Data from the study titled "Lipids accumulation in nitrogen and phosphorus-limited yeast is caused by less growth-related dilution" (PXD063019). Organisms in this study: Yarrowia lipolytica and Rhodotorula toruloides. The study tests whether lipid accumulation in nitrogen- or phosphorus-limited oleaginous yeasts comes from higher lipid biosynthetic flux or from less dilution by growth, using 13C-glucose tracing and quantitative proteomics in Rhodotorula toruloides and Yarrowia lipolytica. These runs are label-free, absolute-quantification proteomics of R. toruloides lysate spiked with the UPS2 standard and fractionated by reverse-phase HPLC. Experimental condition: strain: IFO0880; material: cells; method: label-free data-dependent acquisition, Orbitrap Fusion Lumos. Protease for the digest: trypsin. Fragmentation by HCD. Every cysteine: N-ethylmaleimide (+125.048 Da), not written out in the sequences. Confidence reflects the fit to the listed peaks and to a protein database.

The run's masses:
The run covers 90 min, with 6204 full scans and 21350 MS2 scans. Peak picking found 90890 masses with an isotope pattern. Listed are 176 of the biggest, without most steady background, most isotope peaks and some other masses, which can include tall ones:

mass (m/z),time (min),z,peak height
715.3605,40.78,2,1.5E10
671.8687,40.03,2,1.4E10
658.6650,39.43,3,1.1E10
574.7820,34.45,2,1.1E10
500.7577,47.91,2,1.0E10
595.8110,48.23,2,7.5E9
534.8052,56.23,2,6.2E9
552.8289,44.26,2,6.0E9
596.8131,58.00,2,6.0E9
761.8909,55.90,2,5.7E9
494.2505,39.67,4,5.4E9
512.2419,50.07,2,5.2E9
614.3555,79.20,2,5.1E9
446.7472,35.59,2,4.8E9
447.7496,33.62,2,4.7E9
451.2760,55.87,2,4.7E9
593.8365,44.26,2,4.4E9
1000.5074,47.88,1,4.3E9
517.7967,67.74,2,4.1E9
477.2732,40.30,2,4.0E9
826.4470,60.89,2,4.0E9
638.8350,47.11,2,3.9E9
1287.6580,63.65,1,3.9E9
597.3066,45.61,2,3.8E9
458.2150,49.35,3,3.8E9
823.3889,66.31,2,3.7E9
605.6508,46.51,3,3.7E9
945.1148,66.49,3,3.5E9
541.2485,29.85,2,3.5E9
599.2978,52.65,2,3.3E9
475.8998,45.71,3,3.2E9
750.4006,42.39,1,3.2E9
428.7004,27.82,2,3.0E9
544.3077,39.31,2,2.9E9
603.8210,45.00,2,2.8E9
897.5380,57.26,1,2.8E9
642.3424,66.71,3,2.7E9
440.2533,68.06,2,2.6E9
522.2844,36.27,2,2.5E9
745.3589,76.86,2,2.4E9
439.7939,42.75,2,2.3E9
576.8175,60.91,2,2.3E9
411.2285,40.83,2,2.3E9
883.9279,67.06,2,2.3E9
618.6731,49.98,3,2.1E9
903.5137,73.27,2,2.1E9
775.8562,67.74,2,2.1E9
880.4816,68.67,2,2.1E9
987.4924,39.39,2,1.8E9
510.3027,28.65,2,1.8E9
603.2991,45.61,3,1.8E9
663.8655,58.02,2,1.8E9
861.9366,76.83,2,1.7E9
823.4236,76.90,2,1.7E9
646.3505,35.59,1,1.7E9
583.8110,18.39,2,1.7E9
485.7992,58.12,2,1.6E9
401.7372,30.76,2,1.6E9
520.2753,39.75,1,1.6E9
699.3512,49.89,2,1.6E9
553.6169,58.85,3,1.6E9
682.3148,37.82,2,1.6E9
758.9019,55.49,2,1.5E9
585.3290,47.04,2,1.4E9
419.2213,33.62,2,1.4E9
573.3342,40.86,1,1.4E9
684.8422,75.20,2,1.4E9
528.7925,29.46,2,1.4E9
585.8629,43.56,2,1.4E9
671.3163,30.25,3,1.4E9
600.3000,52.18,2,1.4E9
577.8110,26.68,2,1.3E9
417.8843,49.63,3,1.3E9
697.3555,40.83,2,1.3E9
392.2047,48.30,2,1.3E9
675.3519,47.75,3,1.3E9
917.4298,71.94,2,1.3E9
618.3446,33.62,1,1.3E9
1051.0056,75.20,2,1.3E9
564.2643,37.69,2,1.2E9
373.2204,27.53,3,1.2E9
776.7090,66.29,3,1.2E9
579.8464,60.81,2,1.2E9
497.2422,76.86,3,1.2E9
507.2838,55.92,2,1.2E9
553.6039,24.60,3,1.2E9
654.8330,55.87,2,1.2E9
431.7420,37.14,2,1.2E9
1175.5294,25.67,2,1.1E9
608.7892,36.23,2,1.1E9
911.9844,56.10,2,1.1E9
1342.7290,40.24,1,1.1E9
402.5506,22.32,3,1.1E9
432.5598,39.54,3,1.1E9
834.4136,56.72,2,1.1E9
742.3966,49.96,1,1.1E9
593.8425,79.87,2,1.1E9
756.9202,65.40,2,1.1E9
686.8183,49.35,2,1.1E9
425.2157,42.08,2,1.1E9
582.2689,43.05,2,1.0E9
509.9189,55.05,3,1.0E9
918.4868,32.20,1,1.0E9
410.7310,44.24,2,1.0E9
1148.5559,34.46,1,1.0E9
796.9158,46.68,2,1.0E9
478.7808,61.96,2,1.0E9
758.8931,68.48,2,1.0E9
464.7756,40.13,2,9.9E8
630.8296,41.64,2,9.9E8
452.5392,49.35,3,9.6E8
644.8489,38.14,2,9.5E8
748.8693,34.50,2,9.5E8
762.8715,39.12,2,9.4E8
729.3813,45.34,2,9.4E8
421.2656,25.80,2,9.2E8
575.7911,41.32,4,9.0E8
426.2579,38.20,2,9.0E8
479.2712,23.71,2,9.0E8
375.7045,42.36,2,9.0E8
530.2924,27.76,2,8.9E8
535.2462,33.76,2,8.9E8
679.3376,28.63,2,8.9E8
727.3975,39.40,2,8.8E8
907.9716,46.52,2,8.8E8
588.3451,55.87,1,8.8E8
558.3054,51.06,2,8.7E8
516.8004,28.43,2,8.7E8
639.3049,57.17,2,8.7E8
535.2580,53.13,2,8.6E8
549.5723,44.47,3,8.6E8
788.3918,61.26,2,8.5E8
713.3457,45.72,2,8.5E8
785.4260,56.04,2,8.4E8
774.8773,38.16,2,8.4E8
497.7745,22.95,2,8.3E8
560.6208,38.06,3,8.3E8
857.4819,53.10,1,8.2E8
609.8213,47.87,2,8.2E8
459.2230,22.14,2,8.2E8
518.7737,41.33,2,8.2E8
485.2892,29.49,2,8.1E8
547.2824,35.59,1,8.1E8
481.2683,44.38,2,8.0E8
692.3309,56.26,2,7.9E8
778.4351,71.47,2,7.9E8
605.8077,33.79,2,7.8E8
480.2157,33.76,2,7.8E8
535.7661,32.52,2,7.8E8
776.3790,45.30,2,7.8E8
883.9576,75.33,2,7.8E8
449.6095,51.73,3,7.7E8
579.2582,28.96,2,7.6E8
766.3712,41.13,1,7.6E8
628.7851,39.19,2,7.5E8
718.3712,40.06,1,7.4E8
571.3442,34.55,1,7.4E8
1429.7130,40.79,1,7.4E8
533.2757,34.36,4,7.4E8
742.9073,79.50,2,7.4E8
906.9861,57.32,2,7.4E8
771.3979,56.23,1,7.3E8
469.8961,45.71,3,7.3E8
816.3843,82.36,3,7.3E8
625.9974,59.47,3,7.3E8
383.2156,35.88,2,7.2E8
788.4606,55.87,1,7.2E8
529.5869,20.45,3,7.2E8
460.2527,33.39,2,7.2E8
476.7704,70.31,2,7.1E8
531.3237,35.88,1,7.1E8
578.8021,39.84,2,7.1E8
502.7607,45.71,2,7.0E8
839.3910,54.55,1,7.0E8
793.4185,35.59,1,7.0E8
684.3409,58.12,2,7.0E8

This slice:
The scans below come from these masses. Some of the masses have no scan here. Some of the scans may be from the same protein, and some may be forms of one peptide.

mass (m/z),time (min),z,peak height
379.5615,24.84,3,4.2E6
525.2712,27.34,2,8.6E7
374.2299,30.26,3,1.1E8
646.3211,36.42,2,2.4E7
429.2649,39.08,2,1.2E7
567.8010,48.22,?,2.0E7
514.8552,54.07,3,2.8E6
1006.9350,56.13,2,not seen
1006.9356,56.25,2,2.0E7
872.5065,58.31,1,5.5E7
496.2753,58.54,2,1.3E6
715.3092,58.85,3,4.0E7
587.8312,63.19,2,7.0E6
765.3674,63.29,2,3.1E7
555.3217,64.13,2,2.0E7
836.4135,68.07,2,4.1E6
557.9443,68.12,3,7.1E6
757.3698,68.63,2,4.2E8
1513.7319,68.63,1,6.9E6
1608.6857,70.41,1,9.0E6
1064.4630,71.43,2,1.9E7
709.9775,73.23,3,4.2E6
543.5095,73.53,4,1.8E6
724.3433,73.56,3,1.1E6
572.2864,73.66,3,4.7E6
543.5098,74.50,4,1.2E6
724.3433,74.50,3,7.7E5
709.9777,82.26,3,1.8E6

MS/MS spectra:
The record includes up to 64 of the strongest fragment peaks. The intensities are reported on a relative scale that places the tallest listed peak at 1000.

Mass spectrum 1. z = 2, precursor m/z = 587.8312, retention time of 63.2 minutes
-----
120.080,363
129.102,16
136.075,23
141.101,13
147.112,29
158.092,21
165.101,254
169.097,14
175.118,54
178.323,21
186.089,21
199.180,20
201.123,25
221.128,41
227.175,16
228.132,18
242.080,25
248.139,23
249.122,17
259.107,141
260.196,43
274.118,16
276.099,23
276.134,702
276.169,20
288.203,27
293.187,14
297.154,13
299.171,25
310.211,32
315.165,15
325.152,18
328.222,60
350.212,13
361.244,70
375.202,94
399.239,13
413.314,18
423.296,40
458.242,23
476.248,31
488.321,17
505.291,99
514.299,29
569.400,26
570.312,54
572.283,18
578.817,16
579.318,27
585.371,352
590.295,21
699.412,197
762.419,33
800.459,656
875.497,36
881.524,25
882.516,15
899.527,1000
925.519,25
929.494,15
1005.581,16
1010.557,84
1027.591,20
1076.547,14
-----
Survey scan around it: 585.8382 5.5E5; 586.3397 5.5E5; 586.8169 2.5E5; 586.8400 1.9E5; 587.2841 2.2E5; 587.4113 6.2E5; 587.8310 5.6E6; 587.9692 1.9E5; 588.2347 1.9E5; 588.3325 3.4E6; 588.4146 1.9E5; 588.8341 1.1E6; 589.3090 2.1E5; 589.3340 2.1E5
Candidates:
* FQVTNPISLR 99%
Protein: Large ribosomal subunit protein mL46 (Rt10032_c24g6702, A0A511KRX3)
Identified fragments: 120.08 [imm F] | 158.09 [y1-NH3] | 175.12 [y1] | 201.12 [internal-VT] | 228.13 [internal-QV] | 248.14 [a2] | 259.11 [b2-NH3] | 276.13 [b2] | 288.20 [y2] | 293.19 [y5^2] | 297.15 [internal-VTN-H2O] | 315.17 [internal-VTN] | 350.21 [y6^2] | 375.20 [b3] | 458.24 [b4-H2O] | 476.25 [b4] | 488.32 [y4] | 505.29 [y9-H2O^2] | 514.30 [y9^2] | 572.28 [b5-H2O] | 579.32 [p-NH3^2] | 585.37 [y5] | 590.30 [b5] | 699.41 [y6] | 800.46 [y7] | 881.52 [y8-H2O] | 899.53 [y8] | 1010.56 [y9-NH3] | 1027.59 [y9]

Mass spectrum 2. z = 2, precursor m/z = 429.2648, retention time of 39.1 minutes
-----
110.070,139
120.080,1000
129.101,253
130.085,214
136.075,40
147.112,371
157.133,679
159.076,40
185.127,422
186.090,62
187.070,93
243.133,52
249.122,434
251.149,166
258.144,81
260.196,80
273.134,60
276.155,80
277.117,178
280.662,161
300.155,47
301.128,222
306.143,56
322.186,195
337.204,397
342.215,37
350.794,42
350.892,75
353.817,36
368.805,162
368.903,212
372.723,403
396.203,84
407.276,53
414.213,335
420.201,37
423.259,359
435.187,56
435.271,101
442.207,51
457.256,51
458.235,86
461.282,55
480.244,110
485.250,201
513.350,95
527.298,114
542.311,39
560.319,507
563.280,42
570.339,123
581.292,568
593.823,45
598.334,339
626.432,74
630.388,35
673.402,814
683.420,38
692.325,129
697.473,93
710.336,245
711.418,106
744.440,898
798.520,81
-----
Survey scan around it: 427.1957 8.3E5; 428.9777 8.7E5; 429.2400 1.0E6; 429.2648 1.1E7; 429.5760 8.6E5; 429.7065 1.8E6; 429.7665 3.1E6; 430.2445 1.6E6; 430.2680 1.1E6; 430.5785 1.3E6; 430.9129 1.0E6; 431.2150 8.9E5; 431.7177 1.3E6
Candidates:
* LALHYLK 98%
Protein: Armadillo-type fold (AAT19DRAFT_16480, A0A2T0A3L8)
Identified fragments: 110.07 [imm H] | 129.10 [y1-H2O] | 130.09 [y1-NH3] | 136.08 [imm Y] | 147.11 [y1] | 157.13 [a2] | 185.13 [b2] | 251.15 [internal-LH] | 260.20 [y2] | 273.13 [internal-HY-CO] | 280.66 [y4^2] | 301.13 [internal-HY] | 322.19 [internal-ALH] | 337.20 [y5^2] | 372.72 [y6^2] | 407.28 [a4] | 414.21 [internal-LHY] | 423.26 [y3] | 435.27 [b4] | 485.25 [internal-ALHY] | 527.30 [internal-LHYL] | 542.31 [y4-H2O] | 560.32 [y4] | 570.34 [a5] | 598.33 [b5] | 673.40 [y5] | 683.42 [a6] | 711.42 [b6] | 744.44 [y6]

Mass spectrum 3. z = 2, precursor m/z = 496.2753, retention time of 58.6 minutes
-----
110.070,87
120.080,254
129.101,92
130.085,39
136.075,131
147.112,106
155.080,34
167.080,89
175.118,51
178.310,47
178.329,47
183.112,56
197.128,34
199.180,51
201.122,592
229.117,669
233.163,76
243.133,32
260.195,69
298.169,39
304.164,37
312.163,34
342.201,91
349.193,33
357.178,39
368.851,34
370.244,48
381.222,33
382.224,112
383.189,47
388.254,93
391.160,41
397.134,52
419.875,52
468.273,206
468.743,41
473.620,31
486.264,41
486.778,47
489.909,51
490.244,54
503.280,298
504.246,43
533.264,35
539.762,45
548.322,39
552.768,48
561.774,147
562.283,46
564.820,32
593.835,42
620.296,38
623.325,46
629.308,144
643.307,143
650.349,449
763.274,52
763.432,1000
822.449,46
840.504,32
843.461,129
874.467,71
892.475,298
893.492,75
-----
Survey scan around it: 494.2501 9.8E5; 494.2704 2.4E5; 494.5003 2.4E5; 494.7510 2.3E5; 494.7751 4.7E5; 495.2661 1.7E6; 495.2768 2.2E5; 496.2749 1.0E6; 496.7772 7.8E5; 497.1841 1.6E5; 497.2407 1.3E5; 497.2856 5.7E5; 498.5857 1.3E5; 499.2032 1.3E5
Candidates:
* VELFDQLK 99%
Protein: Threonine--tRNA ligase, cytoplasmic (AAT19DRAFT_15848, A0A2T0A512)
Identified fragments: 120.08 [imm F] | 129.10 [y1-H2O] | 130.09 [y1-NH3] | 147.11 [y1] | 201.12 [a2] | 229.12 [b2] | 243.13 [internal-EL] | 260.20 [y2] | 342.20 [b3] | 357.18 [internal-DQL] | 370.24 [y3-H2O] | 382.22 [y6^2] | 388.25 [y3] | 391.16 [internal-FDQ] | 503.28 [y4] | 504.25 [internal-LFDQ] | 650.35 [y5] | 763.43 [y6] | 874.47 [y7-H2O] | 892.48 [y7]

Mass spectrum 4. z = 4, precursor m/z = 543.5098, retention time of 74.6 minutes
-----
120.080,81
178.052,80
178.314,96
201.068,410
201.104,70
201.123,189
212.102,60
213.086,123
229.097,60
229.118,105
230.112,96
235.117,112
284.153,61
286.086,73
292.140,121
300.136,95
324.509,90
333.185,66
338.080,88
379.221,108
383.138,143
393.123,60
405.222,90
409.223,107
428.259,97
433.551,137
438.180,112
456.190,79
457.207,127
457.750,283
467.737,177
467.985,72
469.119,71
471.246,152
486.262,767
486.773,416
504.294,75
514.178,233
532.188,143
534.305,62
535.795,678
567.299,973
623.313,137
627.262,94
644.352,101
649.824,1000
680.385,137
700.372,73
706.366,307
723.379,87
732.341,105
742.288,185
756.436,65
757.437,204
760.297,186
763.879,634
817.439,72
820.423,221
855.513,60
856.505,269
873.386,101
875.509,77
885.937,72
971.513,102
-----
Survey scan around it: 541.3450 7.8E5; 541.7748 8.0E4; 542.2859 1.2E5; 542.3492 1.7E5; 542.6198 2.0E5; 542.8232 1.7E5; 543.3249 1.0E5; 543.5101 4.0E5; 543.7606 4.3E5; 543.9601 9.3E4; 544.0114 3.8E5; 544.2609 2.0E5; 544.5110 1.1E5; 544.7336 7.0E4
Candidates:
* CGPM(ox)IDLCVGPHIPHTGR as its M+2 isotope 85%
Protein: Threonine--tRNA ligase, cytoplasmic (AAT19DRAFT_15848, A0A2T0A512)
Identified fragments: 201.07 [a1] | 201.12 [internal-ID-CO] | 229.12 [internal-ID] | 235.12 [internal-PH] | 284.15 [y5^2] | 286.09 [b2] | 292.14 [internal-GPH] | 324.51 [y9^3] | 333.19 [y3] | 383.14 [b3] | 405.22 [internal-GPHI] | 409.22 [y7^2] | 433.55 [y11^3] | 457.75 [y8^2] | 471.25 [y12^3] | 486.26 [y9^2] | 535.80 [y10^2] | 567.30 [y5] | 649.82 [y11^2] | 680.39 [y6] | 706.37 [y12^2] | 763.88 [y13^2] | 817.44 [y7] | 820.42 [y14^2] | 971.51 [y9]

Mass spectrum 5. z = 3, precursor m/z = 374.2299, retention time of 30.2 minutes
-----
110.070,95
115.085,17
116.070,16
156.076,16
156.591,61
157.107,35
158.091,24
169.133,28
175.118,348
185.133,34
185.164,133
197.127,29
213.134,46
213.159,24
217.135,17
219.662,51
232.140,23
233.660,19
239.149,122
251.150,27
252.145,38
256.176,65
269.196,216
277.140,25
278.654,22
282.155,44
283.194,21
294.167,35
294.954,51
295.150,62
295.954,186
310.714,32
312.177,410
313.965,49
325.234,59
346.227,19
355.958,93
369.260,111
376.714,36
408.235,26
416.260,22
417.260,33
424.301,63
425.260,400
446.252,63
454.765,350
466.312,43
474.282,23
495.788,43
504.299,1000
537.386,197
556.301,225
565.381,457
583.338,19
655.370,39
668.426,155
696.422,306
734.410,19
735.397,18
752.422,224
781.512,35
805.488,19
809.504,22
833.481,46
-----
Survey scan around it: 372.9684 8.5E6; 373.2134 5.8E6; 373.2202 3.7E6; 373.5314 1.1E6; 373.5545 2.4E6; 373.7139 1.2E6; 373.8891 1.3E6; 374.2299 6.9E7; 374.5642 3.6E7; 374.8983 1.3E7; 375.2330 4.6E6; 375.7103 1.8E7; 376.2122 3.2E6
Candidates:
* LVRPVMIHR 99%
Protein: Threonine--tRNA ligase, cytoplasmic (AAT19DRAFT_15848, A0A2T0A512)
Identified fragments: 110.07 [imm H] | 156.59 [y2^2] | 157.11 [y1-H2O] | 158.09 [y1-NH3] | 169.13 [internal-PV-CO] | 175.12 [y1] | 185.13 [b3^2] | 185.16 [a2] | 197.13 [internal-PV] | 213.13 [y3^2] | 213.16 [b2] | 233.66 [b4^2] | 251.15 [internal-IH] | 256.18 [internal-VR] | 278.65 [y4^2] | 283.19 [b5^2] | 294.17 [y2-H2O] | 295.15 [y2-NH3] | 312.18 [y2] | 369.26 [b3] | 376.71 [y6^2] | 408.24 [y3-NH3] | 425.26 [y3] | 446.25 [y7-NH3^2] | 454.77 [y7^2] | 466.31 [b4] | 495.79 [y8-NH3^2] | 504.30 [y8^2] | 537.39 [a5] | 556.30 [y4] | 565.38 [b5] | 655.37 [y5] | 668.43 [a6] | 696.42 [b6] | 735.40 [y6-NH3] | 752.42 [y6] | 781.51 [a7] | 809.50 [b7]

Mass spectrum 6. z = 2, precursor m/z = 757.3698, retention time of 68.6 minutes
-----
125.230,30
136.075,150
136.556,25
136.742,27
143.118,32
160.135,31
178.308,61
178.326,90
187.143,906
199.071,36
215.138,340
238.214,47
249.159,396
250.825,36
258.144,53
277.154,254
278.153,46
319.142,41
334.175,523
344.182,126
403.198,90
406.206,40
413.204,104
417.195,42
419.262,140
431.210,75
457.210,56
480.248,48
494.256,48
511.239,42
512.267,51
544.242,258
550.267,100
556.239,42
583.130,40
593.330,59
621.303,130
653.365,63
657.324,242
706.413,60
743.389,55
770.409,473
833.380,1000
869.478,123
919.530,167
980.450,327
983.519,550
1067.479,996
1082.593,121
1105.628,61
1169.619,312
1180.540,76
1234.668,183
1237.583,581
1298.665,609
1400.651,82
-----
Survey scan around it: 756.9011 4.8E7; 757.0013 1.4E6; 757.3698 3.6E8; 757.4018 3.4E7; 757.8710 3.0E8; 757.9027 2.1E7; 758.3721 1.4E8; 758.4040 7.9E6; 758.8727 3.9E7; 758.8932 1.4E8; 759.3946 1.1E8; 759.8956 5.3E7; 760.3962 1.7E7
Candidates:
* IYGISFPDTNQMK 99%
Protein: Threonine--tRNA ligase, cytoplasmic (AAT19DRAFT_15848, A0A2T0A512)
Identified fragments: 136.08 [imm Y] | 249.16 [a2] | 258.14 [internal-GIS] | 277.15 [b2] | 278.15 [y2] | 334.18 [b3] | 406.21 [y3] | 417.20 [y7^2] | 556.24 [internal-PDTNQ] | 621.30 [y5] | 833.38 [y7] | 980.45 [y8] | 1067.48 [y9] | 1237.58 [y11] | 1400.65 [y12]
Another precursor seems to contribute: TIESVNVIISM(ox)YK [z=2] - 215.14 [b2] | 344.18 [b3] | 431.21 [b4] | 457.21 [y3] | 544.24 [y4] | 657.32 [y5] | 743.39 [b7] | 770.41 [y6] | 869.48 [y7] | 983.52 [y8] | 1082.59 [y9] | 1169.62 [y10] | 1298.67 [y11]

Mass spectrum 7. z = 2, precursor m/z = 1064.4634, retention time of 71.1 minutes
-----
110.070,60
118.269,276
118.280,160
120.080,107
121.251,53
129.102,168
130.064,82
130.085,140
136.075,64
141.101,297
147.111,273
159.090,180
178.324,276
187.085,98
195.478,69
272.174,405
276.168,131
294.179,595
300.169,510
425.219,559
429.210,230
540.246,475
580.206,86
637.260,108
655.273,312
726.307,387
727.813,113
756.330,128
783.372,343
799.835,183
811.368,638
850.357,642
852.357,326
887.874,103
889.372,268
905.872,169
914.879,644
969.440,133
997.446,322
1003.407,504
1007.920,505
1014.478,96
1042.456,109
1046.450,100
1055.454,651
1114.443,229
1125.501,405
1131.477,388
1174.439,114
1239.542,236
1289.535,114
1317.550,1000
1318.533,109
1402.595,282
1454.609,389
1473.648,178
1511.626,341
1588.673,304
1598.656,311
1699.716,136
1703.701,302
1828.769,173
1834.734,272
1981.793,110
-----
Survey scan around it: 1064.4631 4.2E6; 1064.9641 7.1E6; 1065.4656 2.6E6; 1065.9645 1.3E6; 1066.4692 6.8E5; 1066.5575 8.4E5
Candidates:
* LWETSGHWQNYADDMFK 99%
Protein: Threonine--tRNA ligase, cytoplasmic (AAT19DRAFT_15848, A0A2T0A512)
Identified fragments: 110.07 [imm H] | 120.08 [imm F] | 129.10 [y1-H2O] | 130.09 [y1-NH3] | 136.08 [imm Y] | 147.11 [y1] | 159.09 [imm W] | 272.17 [a2] | 276.17 [y2-H2O] | 294.18 [y2] | 300.17 [b2] | 425.22 [y3] | 429.21 [b3] | 540.25 [y4] | 637.26 [y5-H2O] | 655.27 [y5] | 726.31 [y6] | 727.81 [y11^2] | 783.37 [a7] | 799.84 [y13^2] | 811.37 [b7] | 850.36 [y14^2] | 852.36 [b14^2] | 889.37 [y7] | 905.87 [y15-H2O^2] | 914.88 [y15^2] | 997.45 [b8] | 1003.41 [y8] | 1007.92 [y16^2] | 1055.45 [p-H2O^2] | 1114.44 [y9-NH3] | 1125.50 [b9] | 1131.48 [y9] | 1239.54 [b10] | 1317.55 [y10] | 1402.60 [b11] | 1454.61 [y11] | 1473.65 [b12] | 1511.63 [y12] | 1588.67 [b13] | 1598.66 [y13] | 1699.72 [y14] | 1703.70 [b14] | 1828.77 [y15] | 1834.73 [b15] | 1981.79 [b16]

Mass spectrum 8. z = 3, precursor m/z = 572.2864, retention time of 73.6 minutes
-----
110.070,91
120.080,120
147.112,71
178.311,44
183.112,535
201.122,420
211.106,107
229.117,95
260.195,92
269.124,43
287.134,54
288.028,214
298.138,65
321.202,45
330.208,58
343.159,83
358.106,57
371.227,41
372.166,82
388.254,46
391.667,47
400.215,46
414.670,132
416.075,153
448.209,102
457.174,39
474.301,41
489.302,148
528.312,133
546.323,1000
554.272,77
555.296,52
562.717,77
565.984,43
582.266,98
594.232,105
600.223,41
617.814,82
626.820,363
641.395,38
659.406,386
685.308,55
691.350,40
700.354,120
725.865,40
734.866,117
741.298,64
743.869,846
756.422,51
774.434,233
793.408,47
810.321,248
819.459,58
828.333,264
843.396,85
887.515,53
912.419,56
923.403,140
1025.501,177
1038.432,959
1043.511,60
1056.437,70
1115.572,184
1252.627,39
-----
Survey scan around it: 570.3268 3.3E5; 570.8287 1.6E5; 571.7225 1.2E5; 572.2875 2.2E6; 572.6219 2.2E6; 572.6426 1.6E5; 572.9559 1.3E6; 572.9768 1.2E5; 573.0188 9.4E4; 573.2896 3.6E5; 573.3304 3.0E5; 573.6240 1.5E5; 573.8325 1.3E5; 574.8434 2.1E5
Candidates:
* EVSFHCLDLGTQLK 99%
Protein: 3-hydroxyanthranilate 3,4-dioxygenase (FGENESH: predicted gene_1.208, A0A0K3C6S6)
Identified fragments: 110.07 [imm H] | 120.08 [imm F] | 147.11 [y1] | 201.12 [a2] | 211.11 [b2-H2O] | 229.12 [b2] | 260.20 [y2] | 269.12 [internal-GTQ-H2O] | 287.13 [internal-GTQ] | 298.14 [b3-H2O] | 321.20 [y6-H2O^2] | 330.21 [y6^2] | 371.23 [y3-NH3] | 372.17 [internal-SFH] | 388.25 [y3] | 400.22 [internal-LGTQ] | 414.67 [b6^2] | 457.17 [internal-CLD] | 489.30 [y4] | 528.31 [y5-H2O] | 546.32 [y5] | 582.27 [b5-H2O] | 594.23 [internal-HCLD] | 600.22 [internal-SFHC] | 617.81 [y10-H2O^2] | 626.82 [y10^2] | 641.40 [y6-H2O] | 659.41 [y6] | 691.35 [y11-H2O^2] | 700.35 [y11^2] | 734.87 [y12-H2O^2] | 743.87 [y12^2] | 756.42 [y7-H2O] | 774.43 [y7] | 793.41 [y13^2] | 810.32 [b6-H2O] | 828.33 [b6] | 887.52 [y8] | 923.40 [b7-H2O] | 1038.43 [b8-H2O] | 1056.44 [b8] | 1115.57 [y9] | 1252.63 [y10]

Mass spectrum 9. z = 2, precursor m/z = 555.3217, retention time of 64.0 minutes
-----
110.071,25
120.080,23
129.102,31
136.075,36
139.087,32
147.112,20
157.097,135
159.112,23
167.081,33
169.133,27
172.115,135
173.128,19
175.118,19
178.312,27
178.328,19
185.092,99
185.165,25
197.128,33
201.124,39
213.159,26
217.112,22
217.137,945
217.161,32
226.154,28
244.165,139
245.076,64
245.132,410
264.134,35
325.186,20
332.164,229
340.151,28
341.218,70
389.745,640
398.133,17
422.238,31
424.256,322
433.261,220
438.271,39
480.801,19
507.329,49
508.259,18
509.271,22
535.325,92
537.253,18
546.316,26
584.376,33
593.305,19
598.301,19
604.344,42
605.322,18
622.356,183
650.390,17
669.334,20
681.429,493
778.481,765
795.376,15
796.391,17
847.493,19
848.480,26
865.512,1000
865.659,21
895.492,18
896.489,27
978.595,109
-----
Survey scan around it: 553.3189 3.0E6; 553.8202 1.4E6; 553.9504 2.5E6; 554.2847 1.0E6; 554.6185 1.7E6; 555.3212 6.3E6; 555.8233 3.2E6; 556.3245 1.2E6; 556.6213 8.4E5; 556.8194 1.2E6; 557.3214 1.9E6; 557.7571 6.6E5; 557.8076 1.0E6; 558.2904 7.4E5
Candidates:
* MLSPPLNIPK 98%
Protein: 3-hydroxyanthranilate 3,4-dioxygenase (FGENESH: predicted gene_1.208, A0A0K3C6S6)
Identified fragments: 129.10 [y1-H2O] | 147.11 [y1] | 157.10 [internal-SP-CO] | 167.08 [internal-SP-H2O] | 173.13 [internal-LS-CO] | 185.09 [internal-SP] | 201.12 [internal-LS] | 217.14 [a2] | 226.15 [y2-H2O] | 244.17 [y2] | 245.13 [b2] | 325.19 [internal-PLN] | 332.16 [b3] | 341.22 [y6^2] | 389.75 [y7^2] | 422.24 [internal-PPLN] | 424.26 [y8-H2O^2] | 433.26 [y8^2] | 438.27 [internal-PLNI] | 480.80 [y9-H2O^2] | 508.26 [b5-H2O] | 535.33 [internal-PPLNI] | 546.32 [p-H2O^2] | 584.38 [y5] | 681.43 [y6] | 778.48 [y7] | 865.51 [y8] | 978.60 [y9]

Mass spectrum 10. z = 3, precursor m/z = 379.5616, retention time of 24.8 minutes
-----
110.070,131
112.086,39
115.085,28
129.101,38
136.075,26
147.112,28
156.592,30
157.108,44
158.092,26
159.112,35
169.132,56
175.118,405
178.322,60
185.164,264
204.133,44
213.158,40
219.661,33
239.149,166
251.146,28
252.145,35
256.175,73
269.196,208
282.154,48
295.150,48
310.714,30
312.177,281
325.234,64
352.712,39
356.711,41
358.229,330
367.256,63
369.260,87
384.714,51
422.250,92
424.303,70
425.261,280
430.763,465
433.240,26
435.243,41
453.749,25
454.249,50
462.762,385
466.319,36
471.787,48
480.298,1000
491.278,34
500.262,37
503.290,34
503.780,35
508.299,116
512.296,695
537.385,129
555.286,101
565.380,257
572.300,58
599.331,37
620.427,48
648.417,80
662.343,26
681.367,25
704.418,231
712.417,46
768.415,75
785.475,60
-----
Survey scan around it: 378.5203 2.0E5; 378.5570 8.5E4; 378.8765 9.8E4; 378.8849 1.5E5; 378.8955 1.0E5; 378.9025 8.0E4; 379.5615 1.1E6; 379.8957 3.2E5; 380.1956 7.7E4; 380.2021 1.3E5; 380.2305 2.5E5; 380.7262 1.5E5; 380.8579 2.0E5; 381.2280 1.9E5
Against scan 5, this peptide measures about 16.00 Da heavier. The peaks in common include scan 5's b2, b3, b5, y1, y2, y2^2 and y3. Moved by the same mass, divided by the ion's charge: scan 5's b6 to 712.42, y4 to 572.30, y6 to 768.42, y6^2 to 384.71, y7^2 to 462.76.
Candidates:
* LVRPVM(ox)IHR 99%
Protein: Threonine--tRNA ligase, cytoplasmic (AAT19DRAFT_15848, A0A2T0A512)
Identified fragments: 110.07 [imm H] | 112.09 [imm R-NH3] | 156.59 [y2^2] | 157.11 [y1-H2O] | 158.09 [y1-NH3] | 175.12 [y1] | 185.16 [a2] | 213.16 [b2] | 256.18 [internal-VR] | 295.15 [y2-NH3] | 312.18 [y2] | 352.71 [y6-CH4SO^2] | 356.71 [b6^2] | 358.23 [p-CH4SO^3] | 369.26 [b3] | 384.71 [y6^2] | 425.26 [y3] | 430.76 [y7-CH4SO^2] | 454.25 [y7-NH3^2] | 462.76 [y7^2] | 480.30 [y8-CH4SO^2] | 500.26 [internal-RPVM(ox)] | 503.78 [y8-NH3^2] | 508.30 [y4-CH4SO] | 512.30 [y8^2] | 537.39 [a5] | 565.38 [b5] | 572.30 [y4] | 648.42 [b6-CH4SO] | 704.42 [y6-CH4SO] | 712.42 [b6] | 768.42 [y6]

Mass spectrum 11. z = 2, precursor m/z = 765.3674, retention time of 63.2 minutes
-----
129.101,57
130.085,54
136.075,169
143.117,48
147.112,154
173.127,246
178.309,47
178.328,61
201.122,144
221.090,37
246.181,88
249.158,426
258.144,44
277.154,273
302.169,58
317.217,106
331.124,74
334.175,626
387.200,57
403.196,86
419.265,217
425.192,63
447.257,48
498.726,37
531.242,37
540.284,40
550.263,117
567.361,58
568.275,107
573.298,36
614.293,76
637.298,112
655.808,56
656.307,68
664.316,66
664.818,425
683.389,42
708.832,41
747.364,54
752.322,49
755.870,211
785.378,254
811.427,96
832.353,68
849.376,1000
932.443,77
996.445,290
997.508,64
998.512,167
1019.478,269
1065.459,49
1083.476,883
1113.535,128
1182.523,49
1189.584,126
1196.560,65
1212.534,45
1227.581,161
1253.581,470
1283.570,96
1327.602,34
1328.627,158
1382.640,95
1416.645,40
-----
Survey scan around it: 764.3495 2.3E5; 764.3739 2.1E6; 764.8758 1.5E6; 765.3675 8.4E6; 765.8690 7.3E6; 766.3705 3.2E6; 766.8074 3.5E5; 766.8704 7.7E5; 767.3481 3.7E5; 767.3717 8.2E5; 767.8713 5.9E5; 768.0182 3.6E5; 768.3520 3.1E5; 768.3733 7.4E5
Against scan 6, the neutral mass is about 16.00 Da heavier. The peaks in common include that scan's b2 and b3. Shifted by that mass, divided by the ion's charge: scan 6's y5 to 637.30, y7 to 849.38, y7^2 to 425.19, y8 to 996.45, y9 to 1083.48.
Candidates:
* IYGISFPDTNQM(ox)K 99%
Protein: Threonine--tRNA ligase, cytoplasmic (AAT19DRAFT_15848, A0A2T0A512)
Identified fragments: 129.10 [y1-H2O] | 130.09 [y1-NH3] | 136.08 [imm Y] | 147.11 [y1] | 221.09 [internal-YG] | 249.16 [a2] | 258.14 [internal-GIS] | 277.15 [b2] | 331.12 [internal-DTN] | 334.18 [b3] | 419.27 [a4] | 425.19 [y7^2] | 447.26 [b4] | 498.73 [y8^2] | 573.30 [y5-CH4SO] | 637.30 [y5] | 708.83 [y12^2] | 752.32 [y6] | 785.38 [y7-CH4SO] | 832.35 [y7-NH3] | 849.38 [y7] | 932.44 [y8-CH4SO] | 996.45 [y8] | 1019.48 [y9-CH4SO] | 1065.46 [y9-H2O] | 1083.48 [y9] | 1189.58 [y11-CH4SO] | 1196.56 [y10] | 1253.58 [y11] | 1416.65 [y12]
Another precursor seems to contribute: SLTNDWEDHLAVK [z=2] - 201.12 [b2] | 246.18 [y2] | 302.17 [b3] | 317.22 [y3] | 531.24 [b5] | 567.36 [y5] | 811.43 [y7] | 997.51 [y8]

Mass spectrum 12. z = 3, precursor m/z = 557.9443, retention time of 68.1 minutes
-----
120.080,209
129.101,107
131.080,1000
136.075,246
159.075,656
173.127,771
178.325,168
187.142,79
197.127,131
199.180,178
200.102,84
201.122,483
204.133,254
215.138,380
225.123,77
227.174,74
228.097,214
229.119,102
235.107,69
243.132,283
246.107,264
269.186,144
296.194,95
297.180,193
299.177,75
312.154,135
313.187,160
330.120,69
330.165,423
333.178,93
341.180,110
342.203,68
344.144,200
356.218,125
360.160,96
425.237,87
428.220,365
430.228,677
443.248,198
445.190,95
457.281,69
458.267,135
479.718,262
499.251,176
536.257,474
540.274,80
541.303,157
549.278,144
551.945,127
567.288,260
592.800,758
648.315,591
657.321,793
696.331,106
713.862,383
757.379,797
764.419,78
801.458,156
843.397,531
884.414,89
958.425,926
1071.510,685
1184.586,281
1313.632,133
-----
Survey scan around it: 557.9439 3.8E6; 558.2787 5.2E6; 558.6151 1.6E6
Candidates:
* SASLELLDFEHPEGK 99%
Protein: Threonine--tRNA ligase, cytoplasmic (AAT19DRAFT_15848, A0A2T0A512)
Identified fragments: 120.08 [imm F] | 129.10 [y1-H2O] | 131.08 [a2] | 159.08 [b2] | 173.13 [internal-SL-CO] | 199.18 [internal-LL-CO] | 201.12 [internal-SL] | 204.13 [y2] | 215.14 [internal-LE-CO] | 225.12 [internal-LE-H2O] | 227.17 [internal-LL] | 228.10 [b3-H2O] | 229.12 [internal-LD] | 243.13 [internal-LE] | 246.11 [b3] | 312.15 [internal-SLE-H2O] | 330.17 [internal-SLE] | 333.18 [y3] | 341.18 [b4-H2O] | 342.20 [internal-LLD] | 356.22 [internal-LEL] | 430.23 [y4] | 443.25 [internal-SLEL] | 479.72 [y8^2] | 536.26 [y9^2] | 549.28 [y5-H2O] | 551.95 [p-H2O^3] | 567.29 [y5] | 592.80 [y10^2] | 648.32 [y11-H2O^2] | 657.32 [y11^2] | 696.33 [y6] | 713.86 [y12^2] | 757.38 [y13^2] | 843.40 [y7] | 958.43 [y8] | 1071.51 [y9] | 1184.59 [y10] | 1313.63 [y11]

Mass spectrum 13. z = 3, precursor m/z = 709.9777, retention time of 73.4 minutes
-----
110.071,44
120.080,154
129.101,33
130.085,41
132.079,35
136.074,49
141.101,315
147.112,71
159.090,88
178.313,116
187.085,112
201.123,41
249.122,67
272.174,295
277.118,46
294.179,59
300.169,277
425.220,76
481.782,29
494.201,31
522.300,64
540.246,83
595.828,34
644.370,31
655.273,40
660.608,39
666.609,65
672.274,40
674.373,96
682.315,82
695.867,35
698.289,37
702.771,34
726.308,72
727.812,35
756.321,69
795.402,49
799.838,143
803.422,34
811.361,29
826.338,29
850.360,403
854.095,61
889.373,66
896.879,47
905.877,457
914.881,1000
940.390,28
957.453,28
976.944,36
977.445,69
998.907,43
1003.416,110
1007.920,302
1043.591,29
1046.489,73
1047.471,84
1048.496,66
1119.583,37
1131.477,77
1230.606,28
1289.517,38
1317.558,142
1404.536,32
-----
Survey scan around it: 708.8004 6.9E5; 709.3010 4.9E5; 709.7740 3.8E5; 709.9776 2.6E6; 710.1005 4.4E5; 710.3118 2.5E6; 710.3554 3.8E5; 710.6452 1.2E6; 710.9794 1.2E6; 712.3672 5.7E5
The same neutral mass as scan 7, at another charge, but 2 min later. The peaks in common include scan 7's y8, y9, y10, y11^2, y13^2, y14^2, y15^2 and y16^2.
Candidates:
* LWETSGHWQNYADDMFK 99%
Protein: Threonine--tRNA ligase, cytoplasmic (AAT19DRAFT_15848, A0A2T0A512)
Identified fragments: 110.07 [imm H] | 120.08 [imm F] | 129.10 [y1-H2O] | 130.09 [y1-NH3] | 136.07 [imm Y] | 147.11 [y1] | 159.09 [imm W] | 272.17 [a2] | 294.18 [y2] | 300.17 [b2] | 425.22 [y3] | 540.25 [y4] | 655.27 [y5] | 726.31 [y6] | 727.81 [y11^2] | 756.32 [y12^2] | 799.84 [y13^2] | 811.36 [b7] | 850.36 [y14^2] | 889.37 [y7] | 905.88 [y15-H2O^2] | 914.88 [y15^2] | 998.91 [y16-H2O^2] | 1003.42 [y8] | 1007.92 [y16^2] | 1131.48 [y9] | 1317.56 [y10]

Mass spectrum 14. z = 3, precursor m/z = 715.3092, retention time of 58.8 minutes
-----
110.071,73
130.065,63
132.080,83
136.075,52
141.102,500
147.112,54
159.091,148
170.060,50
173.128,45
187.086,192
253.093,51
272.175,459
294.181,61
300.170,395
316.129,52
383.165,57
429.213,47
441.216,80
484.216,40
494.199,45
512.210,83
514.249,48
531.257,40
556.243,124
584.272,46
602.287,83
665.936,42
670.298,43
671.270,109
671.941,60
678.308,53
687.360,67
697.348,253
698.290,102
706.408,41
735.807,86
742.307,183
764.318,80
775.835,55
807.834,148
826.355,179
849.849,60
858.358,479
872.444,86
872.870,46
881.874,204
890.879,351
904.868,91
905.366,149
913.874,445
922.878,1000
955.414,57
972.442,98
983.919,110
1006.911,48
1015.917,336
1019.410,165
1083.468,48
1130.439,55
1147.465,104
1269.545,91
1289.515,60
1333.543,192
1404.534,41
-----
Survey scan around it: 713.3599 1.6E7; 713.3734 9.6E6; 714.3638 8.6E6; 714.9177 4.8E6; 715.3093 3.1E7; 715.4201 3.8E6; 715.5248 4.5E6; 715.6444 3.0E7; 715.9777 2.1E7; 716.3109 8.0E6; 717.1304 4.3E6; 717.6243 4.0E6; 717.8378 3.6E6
Relative to scan 7, this peptide measures about 15.99 Da heavier. Recurring here: scan 7's b2, b3, y1 and y2. Moved by the same mass: that scan's y3 to 441.22, y4 to 556.24, y5 to 671.27, y6 to 742.31, y7 to 905.37.
Candidates:
* LWETSGHWQNYADDM(ox)FK 99%
Protein: Threonine--tRNA ligase, cytoplasmic (AAT19DRAFT_15848, A0A2T0A512)
Identified fragments: 110.07 [imm H] | 136.08 [imm Y] | 147.11 [y1] | 159.09 [imm W] | 272.18 [a2] | 294.18 [y2] | 300.17 [b2] | 316.13 [internal-WE] | 383.17 [internal-TSGH] | 429.21 [b3] | 441.22 [y3] | 556.24 [y4] | 671.27 [y5] | 678.31 [y6-CH4SO] | 735.81 [y11^2] | 742.31 [y6] | 764.32 [y12^2] | 775.84 [y13-CH4SO^2] | 807.83 [y13^2] | 826.36 [y14-CH4SO^2] | 849.85 [y14-NH3^2] | 858.36 [y14^2] | 890.88 [y15-CH4SO^2] | 905.37 [y7] | 913.87 [y15-H2O^2] | 922.88 [y15^2] | 955.41 [y8-CH4SO] | 983.92 [y16-CH4SO^2] | 1006.91 [y16-H2O^2] | 1015.92 [y16^2] | 1019.41 [y8] | 1083.47 [y9-CH4SO] | 1130.44 [y9-NH3] | 1147.47 [y9] | 1269.55 [y10-CH4SO] | 1333.54 [y10]

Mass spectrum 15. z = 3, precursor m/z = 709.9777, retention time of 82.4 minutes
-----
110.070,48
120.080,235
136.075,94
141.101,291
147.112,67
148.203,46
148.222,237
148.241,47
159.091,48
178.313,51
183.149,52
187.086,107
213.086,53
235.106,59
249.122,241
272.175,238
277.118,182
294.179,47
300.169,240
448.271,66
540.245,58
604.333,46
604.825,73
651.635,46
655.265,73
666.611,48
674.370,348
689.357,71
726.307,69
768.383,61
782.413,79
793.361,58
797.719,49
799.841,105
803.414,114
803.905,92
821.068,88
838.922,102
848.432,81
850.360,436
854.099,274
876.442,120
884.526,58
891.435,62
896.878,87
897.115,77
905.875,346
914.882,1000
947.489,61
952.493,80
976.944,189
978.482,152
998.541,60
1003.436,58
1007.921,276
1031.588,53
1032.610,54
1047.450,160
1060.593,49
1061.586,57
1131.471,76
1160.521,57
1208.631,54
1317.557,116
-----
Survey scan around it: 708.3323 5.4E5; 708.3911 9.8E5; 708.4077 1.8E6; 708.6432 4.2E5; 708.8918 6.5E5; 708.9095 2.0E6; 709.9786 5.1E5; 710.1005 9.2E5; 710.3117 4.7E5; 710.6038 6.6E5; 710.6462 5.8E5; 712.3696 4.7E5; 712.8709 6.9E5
Same precursor as scan 13, but 9 min later. Recurring here: scan 13's y5, y6, y9, y10, y13^2, y14^2, y15^2 and y16^2.
Candidates:
* LWETSGHWQNYADDMFK 99%
Protein: Threonine--tRNA ligase, cytoplasmic (AAT19DRAFT_15848, A0A2T0A512)
Identified fragments: 110.07 [imm H] | 120.08 [imm F] | 136.08 [imm Y] | 147.11 [y1] | 159.09 [imm W] | 235.11 [internal-YA] | 272.18 [a2] | 294.18 [y2] | 300.17 [b2] | 540.25 [y4] | 655.27 [y5] | 726.31 [y6] | 793.36 [b7-H2O] | 799.84 [y13^2] | 850.36 [y14^2] | 905.88 [y15-H2O^2] | 914.88 [y15^2] | 1007.92 [y16^2] | 1131.47 [y9] | 1317.56 [y10]

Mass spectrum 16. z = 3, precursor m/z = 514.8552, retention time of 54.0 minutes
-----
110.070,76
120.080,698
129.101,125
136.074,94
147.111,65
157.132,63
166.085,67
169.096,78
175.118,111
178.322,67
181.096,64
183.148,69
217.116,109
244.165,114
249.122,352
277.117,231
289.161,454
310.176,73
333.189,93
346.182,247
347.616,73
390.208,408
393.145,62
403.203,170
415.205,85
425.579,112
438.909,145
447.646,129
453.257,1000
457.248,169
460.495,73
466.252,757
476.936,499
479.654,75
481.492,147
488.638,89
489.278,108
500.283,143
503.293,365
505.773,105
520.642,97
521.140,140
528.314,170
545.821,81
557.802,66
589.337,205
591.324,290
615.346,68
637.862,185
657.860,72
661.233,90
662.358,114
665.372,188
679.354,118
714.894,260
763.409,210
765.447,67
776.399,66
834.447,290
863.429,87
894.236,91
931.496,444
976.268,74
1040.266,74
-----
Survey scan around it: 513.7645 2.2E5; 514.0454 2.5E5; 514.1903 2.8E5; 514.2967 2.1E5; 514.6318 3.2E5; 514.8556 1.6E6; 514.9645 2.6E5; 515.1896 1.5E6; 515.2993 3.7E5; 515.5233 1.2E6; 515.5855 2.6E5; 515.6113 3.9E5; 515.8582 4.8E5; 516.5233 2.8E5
Candidates: no confident match

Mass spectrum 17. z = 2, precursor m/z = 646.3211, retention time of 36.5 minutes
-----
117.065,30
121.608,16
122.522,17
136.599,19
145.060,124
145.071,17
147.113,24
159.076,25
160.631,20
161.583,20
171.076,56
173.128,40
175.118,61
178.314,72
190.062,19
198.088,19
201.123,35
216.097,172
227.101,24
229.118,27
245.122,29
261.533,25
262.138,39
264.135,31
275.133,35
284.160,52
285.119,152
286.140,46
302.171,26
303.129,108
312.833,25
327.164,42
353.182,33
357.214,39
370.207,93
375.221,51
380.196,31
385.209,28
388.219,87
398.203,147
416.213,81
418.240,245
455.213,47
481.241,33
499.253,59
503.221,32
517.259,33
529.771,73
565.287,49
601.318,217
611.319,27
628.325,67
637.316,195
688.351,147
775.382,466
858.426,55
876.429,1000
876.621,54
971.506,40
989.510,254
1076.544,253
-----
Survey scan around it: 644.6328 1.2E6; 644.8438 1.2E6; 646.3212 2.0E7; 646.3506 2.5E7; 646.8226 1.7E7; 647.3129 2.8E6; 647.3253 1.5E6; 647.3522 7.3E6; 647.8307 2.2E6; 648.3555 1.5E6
Candidates:
* SGASLTSSPELDK 99%
Protein: Proteophosphoglycan ppg4 (FGENESH: predicted gene_3.516, A0A0K3C8X5)
Identified fragments: 117.07 [a2] | 145.06 [b2] | 147.11 [y1] | 159.08 [internal-AS] | 173.13 [internal-SL-CO] | 198.09 [b3-H2O] | 201.12 [internal-SL] | 216.10 [b3] | 227.10 [internal-PE] | 229.12 [internal-LD] | 262.14 [y2] | 275.13 [a4] | 284.16 [internal-SLT-H2O] | 285.12 [b4-H2O] | 302.17 [internal-SLT] | 303.13 [b4] | 357.21 [y3-H2O] | 375.22 [y3] | 388.22 [a5] | 398.20 [b5-H2O] | 416.21 [b5] | 455.21 [internal-PELD] | 499.25 [b6-H2O] | 517.26 [b6] | 529.77 [y10-H2O^2] | 565.29 [y11-H2O^2] | 601.32 [y5] | 637.32 [p-H2O^2] | 688.35 [y6] | 775.38 [y7] | 858.43 [y8-H2O] | 876.43 [y8] | 971.51 [y9-H2O] | 989.51 [y9] | 1076.54 [y10]

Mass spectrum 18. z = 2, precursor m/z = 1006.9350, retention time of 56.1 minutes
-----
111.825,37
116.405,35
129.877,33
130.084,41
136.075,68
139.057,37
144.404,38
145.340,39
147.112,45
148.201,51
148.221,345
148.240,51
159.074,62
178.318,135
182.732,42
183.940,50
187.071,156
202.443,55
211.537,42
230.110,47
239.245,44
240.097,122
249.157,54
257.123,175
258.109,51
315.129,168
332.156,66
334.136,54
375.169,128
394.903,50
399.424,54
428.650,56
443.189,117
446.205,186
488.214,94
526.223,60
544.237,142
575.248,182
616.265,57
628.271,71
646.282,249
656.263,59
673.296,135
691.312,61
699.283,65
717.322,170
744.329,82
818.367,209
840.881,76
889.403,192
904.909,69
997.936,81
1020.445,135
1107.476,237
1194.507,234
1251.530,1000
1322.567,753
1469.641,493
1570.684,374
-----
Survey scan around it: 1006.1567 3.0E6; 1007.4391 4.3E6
Candidates:
* GEQQTFAGSSMATAAEACK 99%
Protein: Mitochondrial genome maintenance protein MGM101 (RHTO0S_14e00562g, A0A061BCY1)
Identified fragments: 130.08 [y1-NH3] | 147.11 [y1] | 159.07 [a2] | 187.07 [b2] | 240.10 [internal-EQ-H2O] | 257.12 [internal-QQ] | 258.11 [internal-EQ] | 315.13 [b3] | 375.17 [y2] | 443.19 [b4] | 446.21 [y3] | 526.22 [b5-H2O] | 544.24 [b5] | 575.25 [y4] | 628.27 [y5-H2O] | 646.28 [y5] | 673.30 [b6-H2O] | 717.32 [y6] | 744.33 [b7-H2O] | 818.37 [y7] | 889.40 [y8] | 997.94 [p-H2O^2] | 1020.45 [y9] | 1107.48 [y10] | 1194.51 [y11] | 1251.53 [y12] | 1322.57 [y13] | 1469.64 [y14] | 1570.68 [y15]

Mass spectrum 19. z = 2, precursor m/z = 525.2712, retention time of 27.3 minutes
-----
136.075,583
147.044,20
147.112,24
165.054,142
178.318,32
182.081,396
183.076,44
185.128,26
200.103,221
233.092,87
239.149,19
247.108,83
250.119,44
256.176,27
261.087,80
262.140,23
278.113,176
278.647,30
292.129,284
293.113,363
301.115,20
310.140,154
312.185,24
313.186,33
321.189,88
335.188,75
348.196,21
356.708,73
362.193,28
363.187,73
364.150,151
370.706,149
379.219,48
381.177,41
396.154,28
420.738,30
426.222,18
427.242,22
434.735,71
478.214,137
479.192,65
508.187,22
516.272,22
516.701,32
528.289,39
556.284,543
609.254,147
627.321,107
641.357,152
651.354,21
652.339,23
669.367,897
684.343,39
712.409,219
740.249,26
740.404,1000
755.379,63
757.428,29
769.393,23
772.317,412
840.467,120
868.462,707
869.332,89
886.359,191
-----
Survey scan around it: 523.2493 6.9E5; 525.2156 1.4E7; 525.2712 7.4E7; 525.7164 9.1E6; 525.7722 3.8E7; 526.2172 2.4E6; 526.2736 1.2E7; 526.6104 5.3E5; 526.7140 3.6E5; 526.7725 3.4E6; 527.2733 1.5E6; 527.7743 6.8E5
Candidates:
* VRNGEIAQY 99%
Protein: Threonine--tRNA ligase, cytoplasmic (AAT19DRAFT_15848, A0A2T0A512)
Identified fragments: 136.08 [imm Y] | 182.08 [y1] | 185.13 [internal-IA] | 200.10 [internal-AQ] | 239.15 [b2-NH3] | 256.18 [b2] | 278.65 [b5^2] | 292.13 [y2-H2O] | 293.11 [y2-NH3] | 301.12 [internal-NGE] | 310.14 [y2] | 313.19 [internal-IAQ] | 335.19 [b6^2] | 362.19 [b7-NH3^2] | 364.15 [y3-NH3] | 370.71 [b7^2] | 381.18 [y3] | 426.22 [b8-NH3^2] | 427.24 [b4] | 434.74 [b8^2] | 516.27 [p-H2O^2] | 528.29 [a5] | 556.28 [b5] | 651.35 [b6-H2O] | 652.34 [b6-NH3] | 669.37 [b6] | 712.41 [a7] | 740.40 [b7] | 840.47 [a8] | 868.46 [b8]

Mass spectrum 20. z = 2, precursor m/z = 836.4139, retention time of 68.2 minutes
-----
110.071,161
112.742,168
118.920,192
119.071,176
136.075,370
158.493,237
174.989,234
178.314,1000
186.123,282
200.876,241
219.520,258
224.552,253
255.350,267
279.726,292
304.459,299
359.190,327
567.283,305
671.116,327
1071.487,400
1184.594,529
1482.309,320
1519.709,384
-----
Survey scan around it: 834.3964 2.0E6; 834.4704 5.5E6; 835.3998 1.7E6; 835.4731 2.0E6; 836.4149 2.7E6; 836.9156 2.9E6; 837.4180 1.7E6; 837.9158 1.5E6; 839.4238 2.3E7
Candidates:
* SASLELLDFEHPEGK 60%
Protein: Threonine--tRNA ligase, cytoplasmic (AAT19DRAFT_15848, A0A2T0A512), if the peptide is right
Identified fragments: 110.07 [imm H] | 186.12 [y2-H2O] | 359.19 [b4] | 567.28 [y5] | 1184.59 [y10]

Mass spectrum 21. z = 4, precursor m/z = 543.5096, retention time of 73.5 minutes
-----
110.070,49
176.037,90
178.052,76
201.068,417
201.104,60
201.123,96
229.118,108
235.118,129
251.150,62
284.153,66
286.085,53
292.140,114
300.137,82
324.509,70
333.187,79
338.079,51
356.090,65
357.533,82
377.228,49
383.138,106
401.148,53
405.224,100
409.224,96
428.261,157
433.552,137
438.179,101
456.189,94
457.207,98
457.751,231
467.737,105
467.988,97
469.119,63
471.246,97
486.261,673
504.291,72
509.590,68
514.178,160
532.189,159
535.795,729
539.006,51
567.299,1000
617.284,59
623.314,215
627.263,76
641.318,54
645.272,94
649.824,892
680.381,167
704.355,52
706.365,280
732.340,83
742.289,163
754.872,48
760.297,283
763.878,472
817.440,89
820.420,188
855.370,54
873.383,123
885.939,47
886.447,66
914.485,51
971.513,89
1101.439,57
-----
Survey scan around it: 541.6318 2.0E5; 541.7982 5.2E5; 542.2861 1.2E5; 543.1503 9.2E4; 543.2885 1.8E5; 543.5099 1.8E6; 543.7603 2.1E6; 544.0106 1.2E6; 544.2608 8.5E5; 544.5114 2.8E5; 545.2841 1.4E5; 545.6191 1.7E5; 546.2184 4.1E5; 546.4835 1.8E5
Candidates:
* CGPM(ox)IDLCVGPHIPHTGR as its M+2 isotope 95%
Protein: Threonine--tRNA ligase, cytoplasmic (AAT19DRAFT_15848, A0A2T0A512)
Identified fragments: 110.07 [imm H] | 201.07 [a1] | 201.12 [internal-ID-CO] | 229.12 [internal-ID] | 235.12 [internal-PH] | 251.15 [internal-HI] | 284.15 [y5^2] | 286.09 [b2] | 292.14 [internal-GPH] | 324.51 [y9^3] | 333.19 [y3] | 357.53 [y10^3] | 383.14 [b3] | 405.22 [internal-GPHI] | 409.22 [y7^2] | 433.55 [y11^3] | 457.75 [y8^2] | 471.25 [y12^3] | 486.26 [y9^2] | 509.59 [y13^3] | 535.80 [y10^2] | 567.30 [y5] | 649.82 [y11^2] | 680.38 [y6] | 706.37 [y12^2] | 754.87 [y13-H2O^2] | 763.88 [y13^2] | 817.44 [y7] | 820.42 [y14^2] | 914.49 [y8] | 971.51 [y9]

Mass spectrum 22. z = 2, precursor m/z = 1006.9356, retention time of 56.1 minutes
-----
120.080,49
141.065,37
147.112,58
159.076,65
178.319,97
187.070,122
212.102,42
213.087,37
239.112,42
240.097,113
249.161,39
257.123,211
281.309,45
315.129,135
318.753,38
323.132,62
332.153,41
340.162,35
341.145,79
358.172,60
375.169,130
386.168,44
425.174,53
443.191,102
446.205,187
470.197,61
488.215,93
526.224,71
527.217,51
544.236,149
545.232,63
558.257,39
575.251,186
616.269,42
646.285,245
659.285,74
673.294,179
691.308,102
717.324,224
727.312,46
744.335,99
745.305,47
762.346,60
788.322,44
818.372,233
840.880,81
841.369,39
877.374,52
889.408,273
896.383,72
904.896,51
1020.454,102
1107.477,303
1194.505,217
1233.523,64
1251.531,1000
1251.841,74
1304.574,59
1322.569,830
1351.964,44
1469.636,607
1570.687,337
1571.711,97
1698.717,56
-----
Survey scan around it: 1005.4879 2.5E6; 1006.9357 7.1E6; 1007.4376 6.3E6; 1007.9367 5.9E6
The same precursor as scan 18 and at about the same time. Shared peaks include that scan's y8, y9, y10, y11, y12, y13, y14 and y15.
Candidates:
* GEQQTFAGSSMATAAEACK 99%
Protein: Mitochondrial genome maintenance protein MGM101 (RHTO0S_14e00562g, A0A061BCY1)
Identified fragments: 120.08 [imm F] | 147.11 [y1] | 159.08 [a2] | 187.07 [b2] | 257.12 [internal-QQ] | 315.13 [b3] | 340.16 [internal-QQT-H2O] | 358.17 [internal-QQT] | 375.17 [y2] | 386.17 [internal-EQQ] | 425.17 [b4-H2O] | 443.19 [b4] | 446.21 [y3] | 526.22 [b5-H2O] | 527.22 [b5-NH3] | 544.24 [b5] | 545.23 [y10-H2O^2] | 575.25 [y4] | 646.29 [y5] | 673.29 [b6-H2O] | 691.31 [b6] | 717.32 [y6] | 744.34 [b7-H2O] | 745.31 [b7-NH3] | 762.35 [b7] | 818.37 [y7] | 840.88 [y16-H2O^2] | 841.37 [y16-NH3^2] | 889.41 [y8] | 904.90 [y17-H2O^2] | 1020.45 [y9] | 1107.48 [y10] | 1194.51 [y11] | 1233.52 [y12-H2O] | 1251.53 [y12] | 1304.57 [y13-H2O] | 1322.57 [y13] | 1469.64 [y14] | 1570.69 [y15]

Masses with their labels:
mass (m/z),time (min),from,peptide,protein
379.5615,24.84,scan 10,LVRPVM(ox)IHR,"Threonine--tRNA ligase, cytoplasmic (A0A2T0A512)"
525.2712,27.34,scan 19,VRNGEIAQY,"Threonine--tRNA ligase, cytoplasmic (A0A2T0A512)"
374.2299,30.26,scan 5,LVRPVMIHR,"Threonine--tRNA ligase, cytoplasmic (A0A2T0A512)"
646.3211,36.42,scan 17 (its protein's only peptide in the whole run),SGASLTSSPELDK,Proteophosphoglycan ppg4 (A0A0K3C8X5) (rests on one peptide)
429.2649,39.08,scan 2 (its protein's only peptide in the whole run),LALHYLK,Armadillo-type fold (A0A2T0A3L8) (rests on one peptide)
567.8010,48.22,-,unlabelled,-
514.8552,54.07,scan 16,unlabelled,-
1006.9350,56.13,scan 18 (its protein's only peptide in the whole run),GEQQTFAGSSMATAAEACK,Mitochondrial genome maintenance protein MGM101 (A0A061BCY1) (rests on one peptide)
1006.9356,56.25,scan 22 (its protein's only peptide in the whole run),GEQQTFAGSSMATAAEACK,Mitochondrial genome maintenance protein MGM101 (A0A061BCY1) (rests on one peptide)
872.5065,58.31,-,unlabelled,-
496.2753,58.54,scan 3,VELFDQLK,"Threonine--tRNA ligase, cytoplasmic (A0A2T0A512)"
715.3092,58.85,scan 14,LWETSGHWQNYADDM(ox)FK,"Threonine--tRNA ligase, cytoplasmic (A0A2T0A512)"
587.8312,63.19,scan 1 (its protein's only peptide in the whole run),FQVTNPISLR,Large ribosomal subunit protein mL46 (A0A511KRX3) (rests on one peptide)
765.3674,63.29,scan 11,IYGISFPDTNQM(ox)K,"Threonine--tRNA ligase, cytoplasmic (A0A2T0A512)"
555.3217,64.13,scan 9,MLSPPLNIPK,"3-hydroxyanthranilate 3,4-dioxygenase (A0A0K3C6S6)"
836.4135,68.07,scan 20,SASLELLDFEHPEGK (uncertain),"Threonine--tRNA ligase, cytoplasmic (A0A2T0A512), if the peptide is right"
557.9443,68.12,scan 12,SASLELLDFEHPEGK,"Threonine--tRNA ligase, cytoplasmic (A0A2T0A512)"
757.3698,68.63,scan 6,IYGISFPDTNQMK,"Threonine--tRNA ligase, cytoplasmic (A0A2T0A512)"
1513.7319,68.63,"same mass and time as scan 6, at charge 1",IYGISFPDTNQMK,"Threonine--tRNA ligase, cytoplasmic (A0A2T0A512)"
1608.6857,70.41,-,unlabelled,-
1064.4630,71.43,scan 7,LWETSGHWQNYADDMFK,"Threonine--tRNA ligase, cytoplasmic (A0A2T0A512)"
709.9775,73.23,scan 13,LWETSGHWQNYADDMFK,"Threonine--tRNA ligase, cytoplasmic (A0A2T0A512)"
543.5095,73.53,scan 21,CGPM(ox)IDLCVGPHIPHTGR as its M+2 isotope,"Threonine--tRNA ligase, cytoplasmic (A0A2T0A512)"
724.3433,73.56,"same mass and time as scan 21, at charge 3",CGPM(ox)IDLCVGPHIPHTGR as its M+2 isotope,"Threonine--tRNA ligase, cytoplasmic (A0A2T0A512)"
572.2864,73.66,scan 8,EVSFHCLDLGTQLK,"3-hydroxyanthranilate 3,4-dioxygenase (A0A0K3C6S6)"
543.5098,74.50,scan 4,CGPM(ox)IDLCVGPHIPHTGR as its M+2 isotope,"Threonine--tRNA ligase, cytoplasmic (A0A2T0A512)"
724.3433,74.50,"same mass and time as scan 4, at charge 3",CGPM(ox)IDLCVGPHIPHTGR as its M+2 isotope,"Threonine--tRNA ligase, cytoplasmic (A0A2T0A512)"
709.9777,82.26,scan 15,LWETSGHWQNYADDMFK,"Threonine--tRNA ligase, cytoplasmic (A0A2T0A512)"

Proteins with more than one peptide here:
- Scans 3, 4, 5, 6, 7, 10, 11, 12, 13, 14, 15, 19 and 21: 7 peptides of Threonine--tRNA ligase, cytoplasmic (AAT19DRAFT_15848, A0A2T0A512). These scans cover residues 107-114, 182-196, 302-319, 345-357, 430-446, 638-646 and 716-724 of its 781 residues. Scan 20 may belong here too.
- Scans 8 and 9: 2 peptides of 3-hydroxyanthranilate 3,4-dioxygenase (FGENESH: predicted gene_1.208, A0A0K3C6S6). These scans cover residues 1-10 and 155-168 of its 193 residues.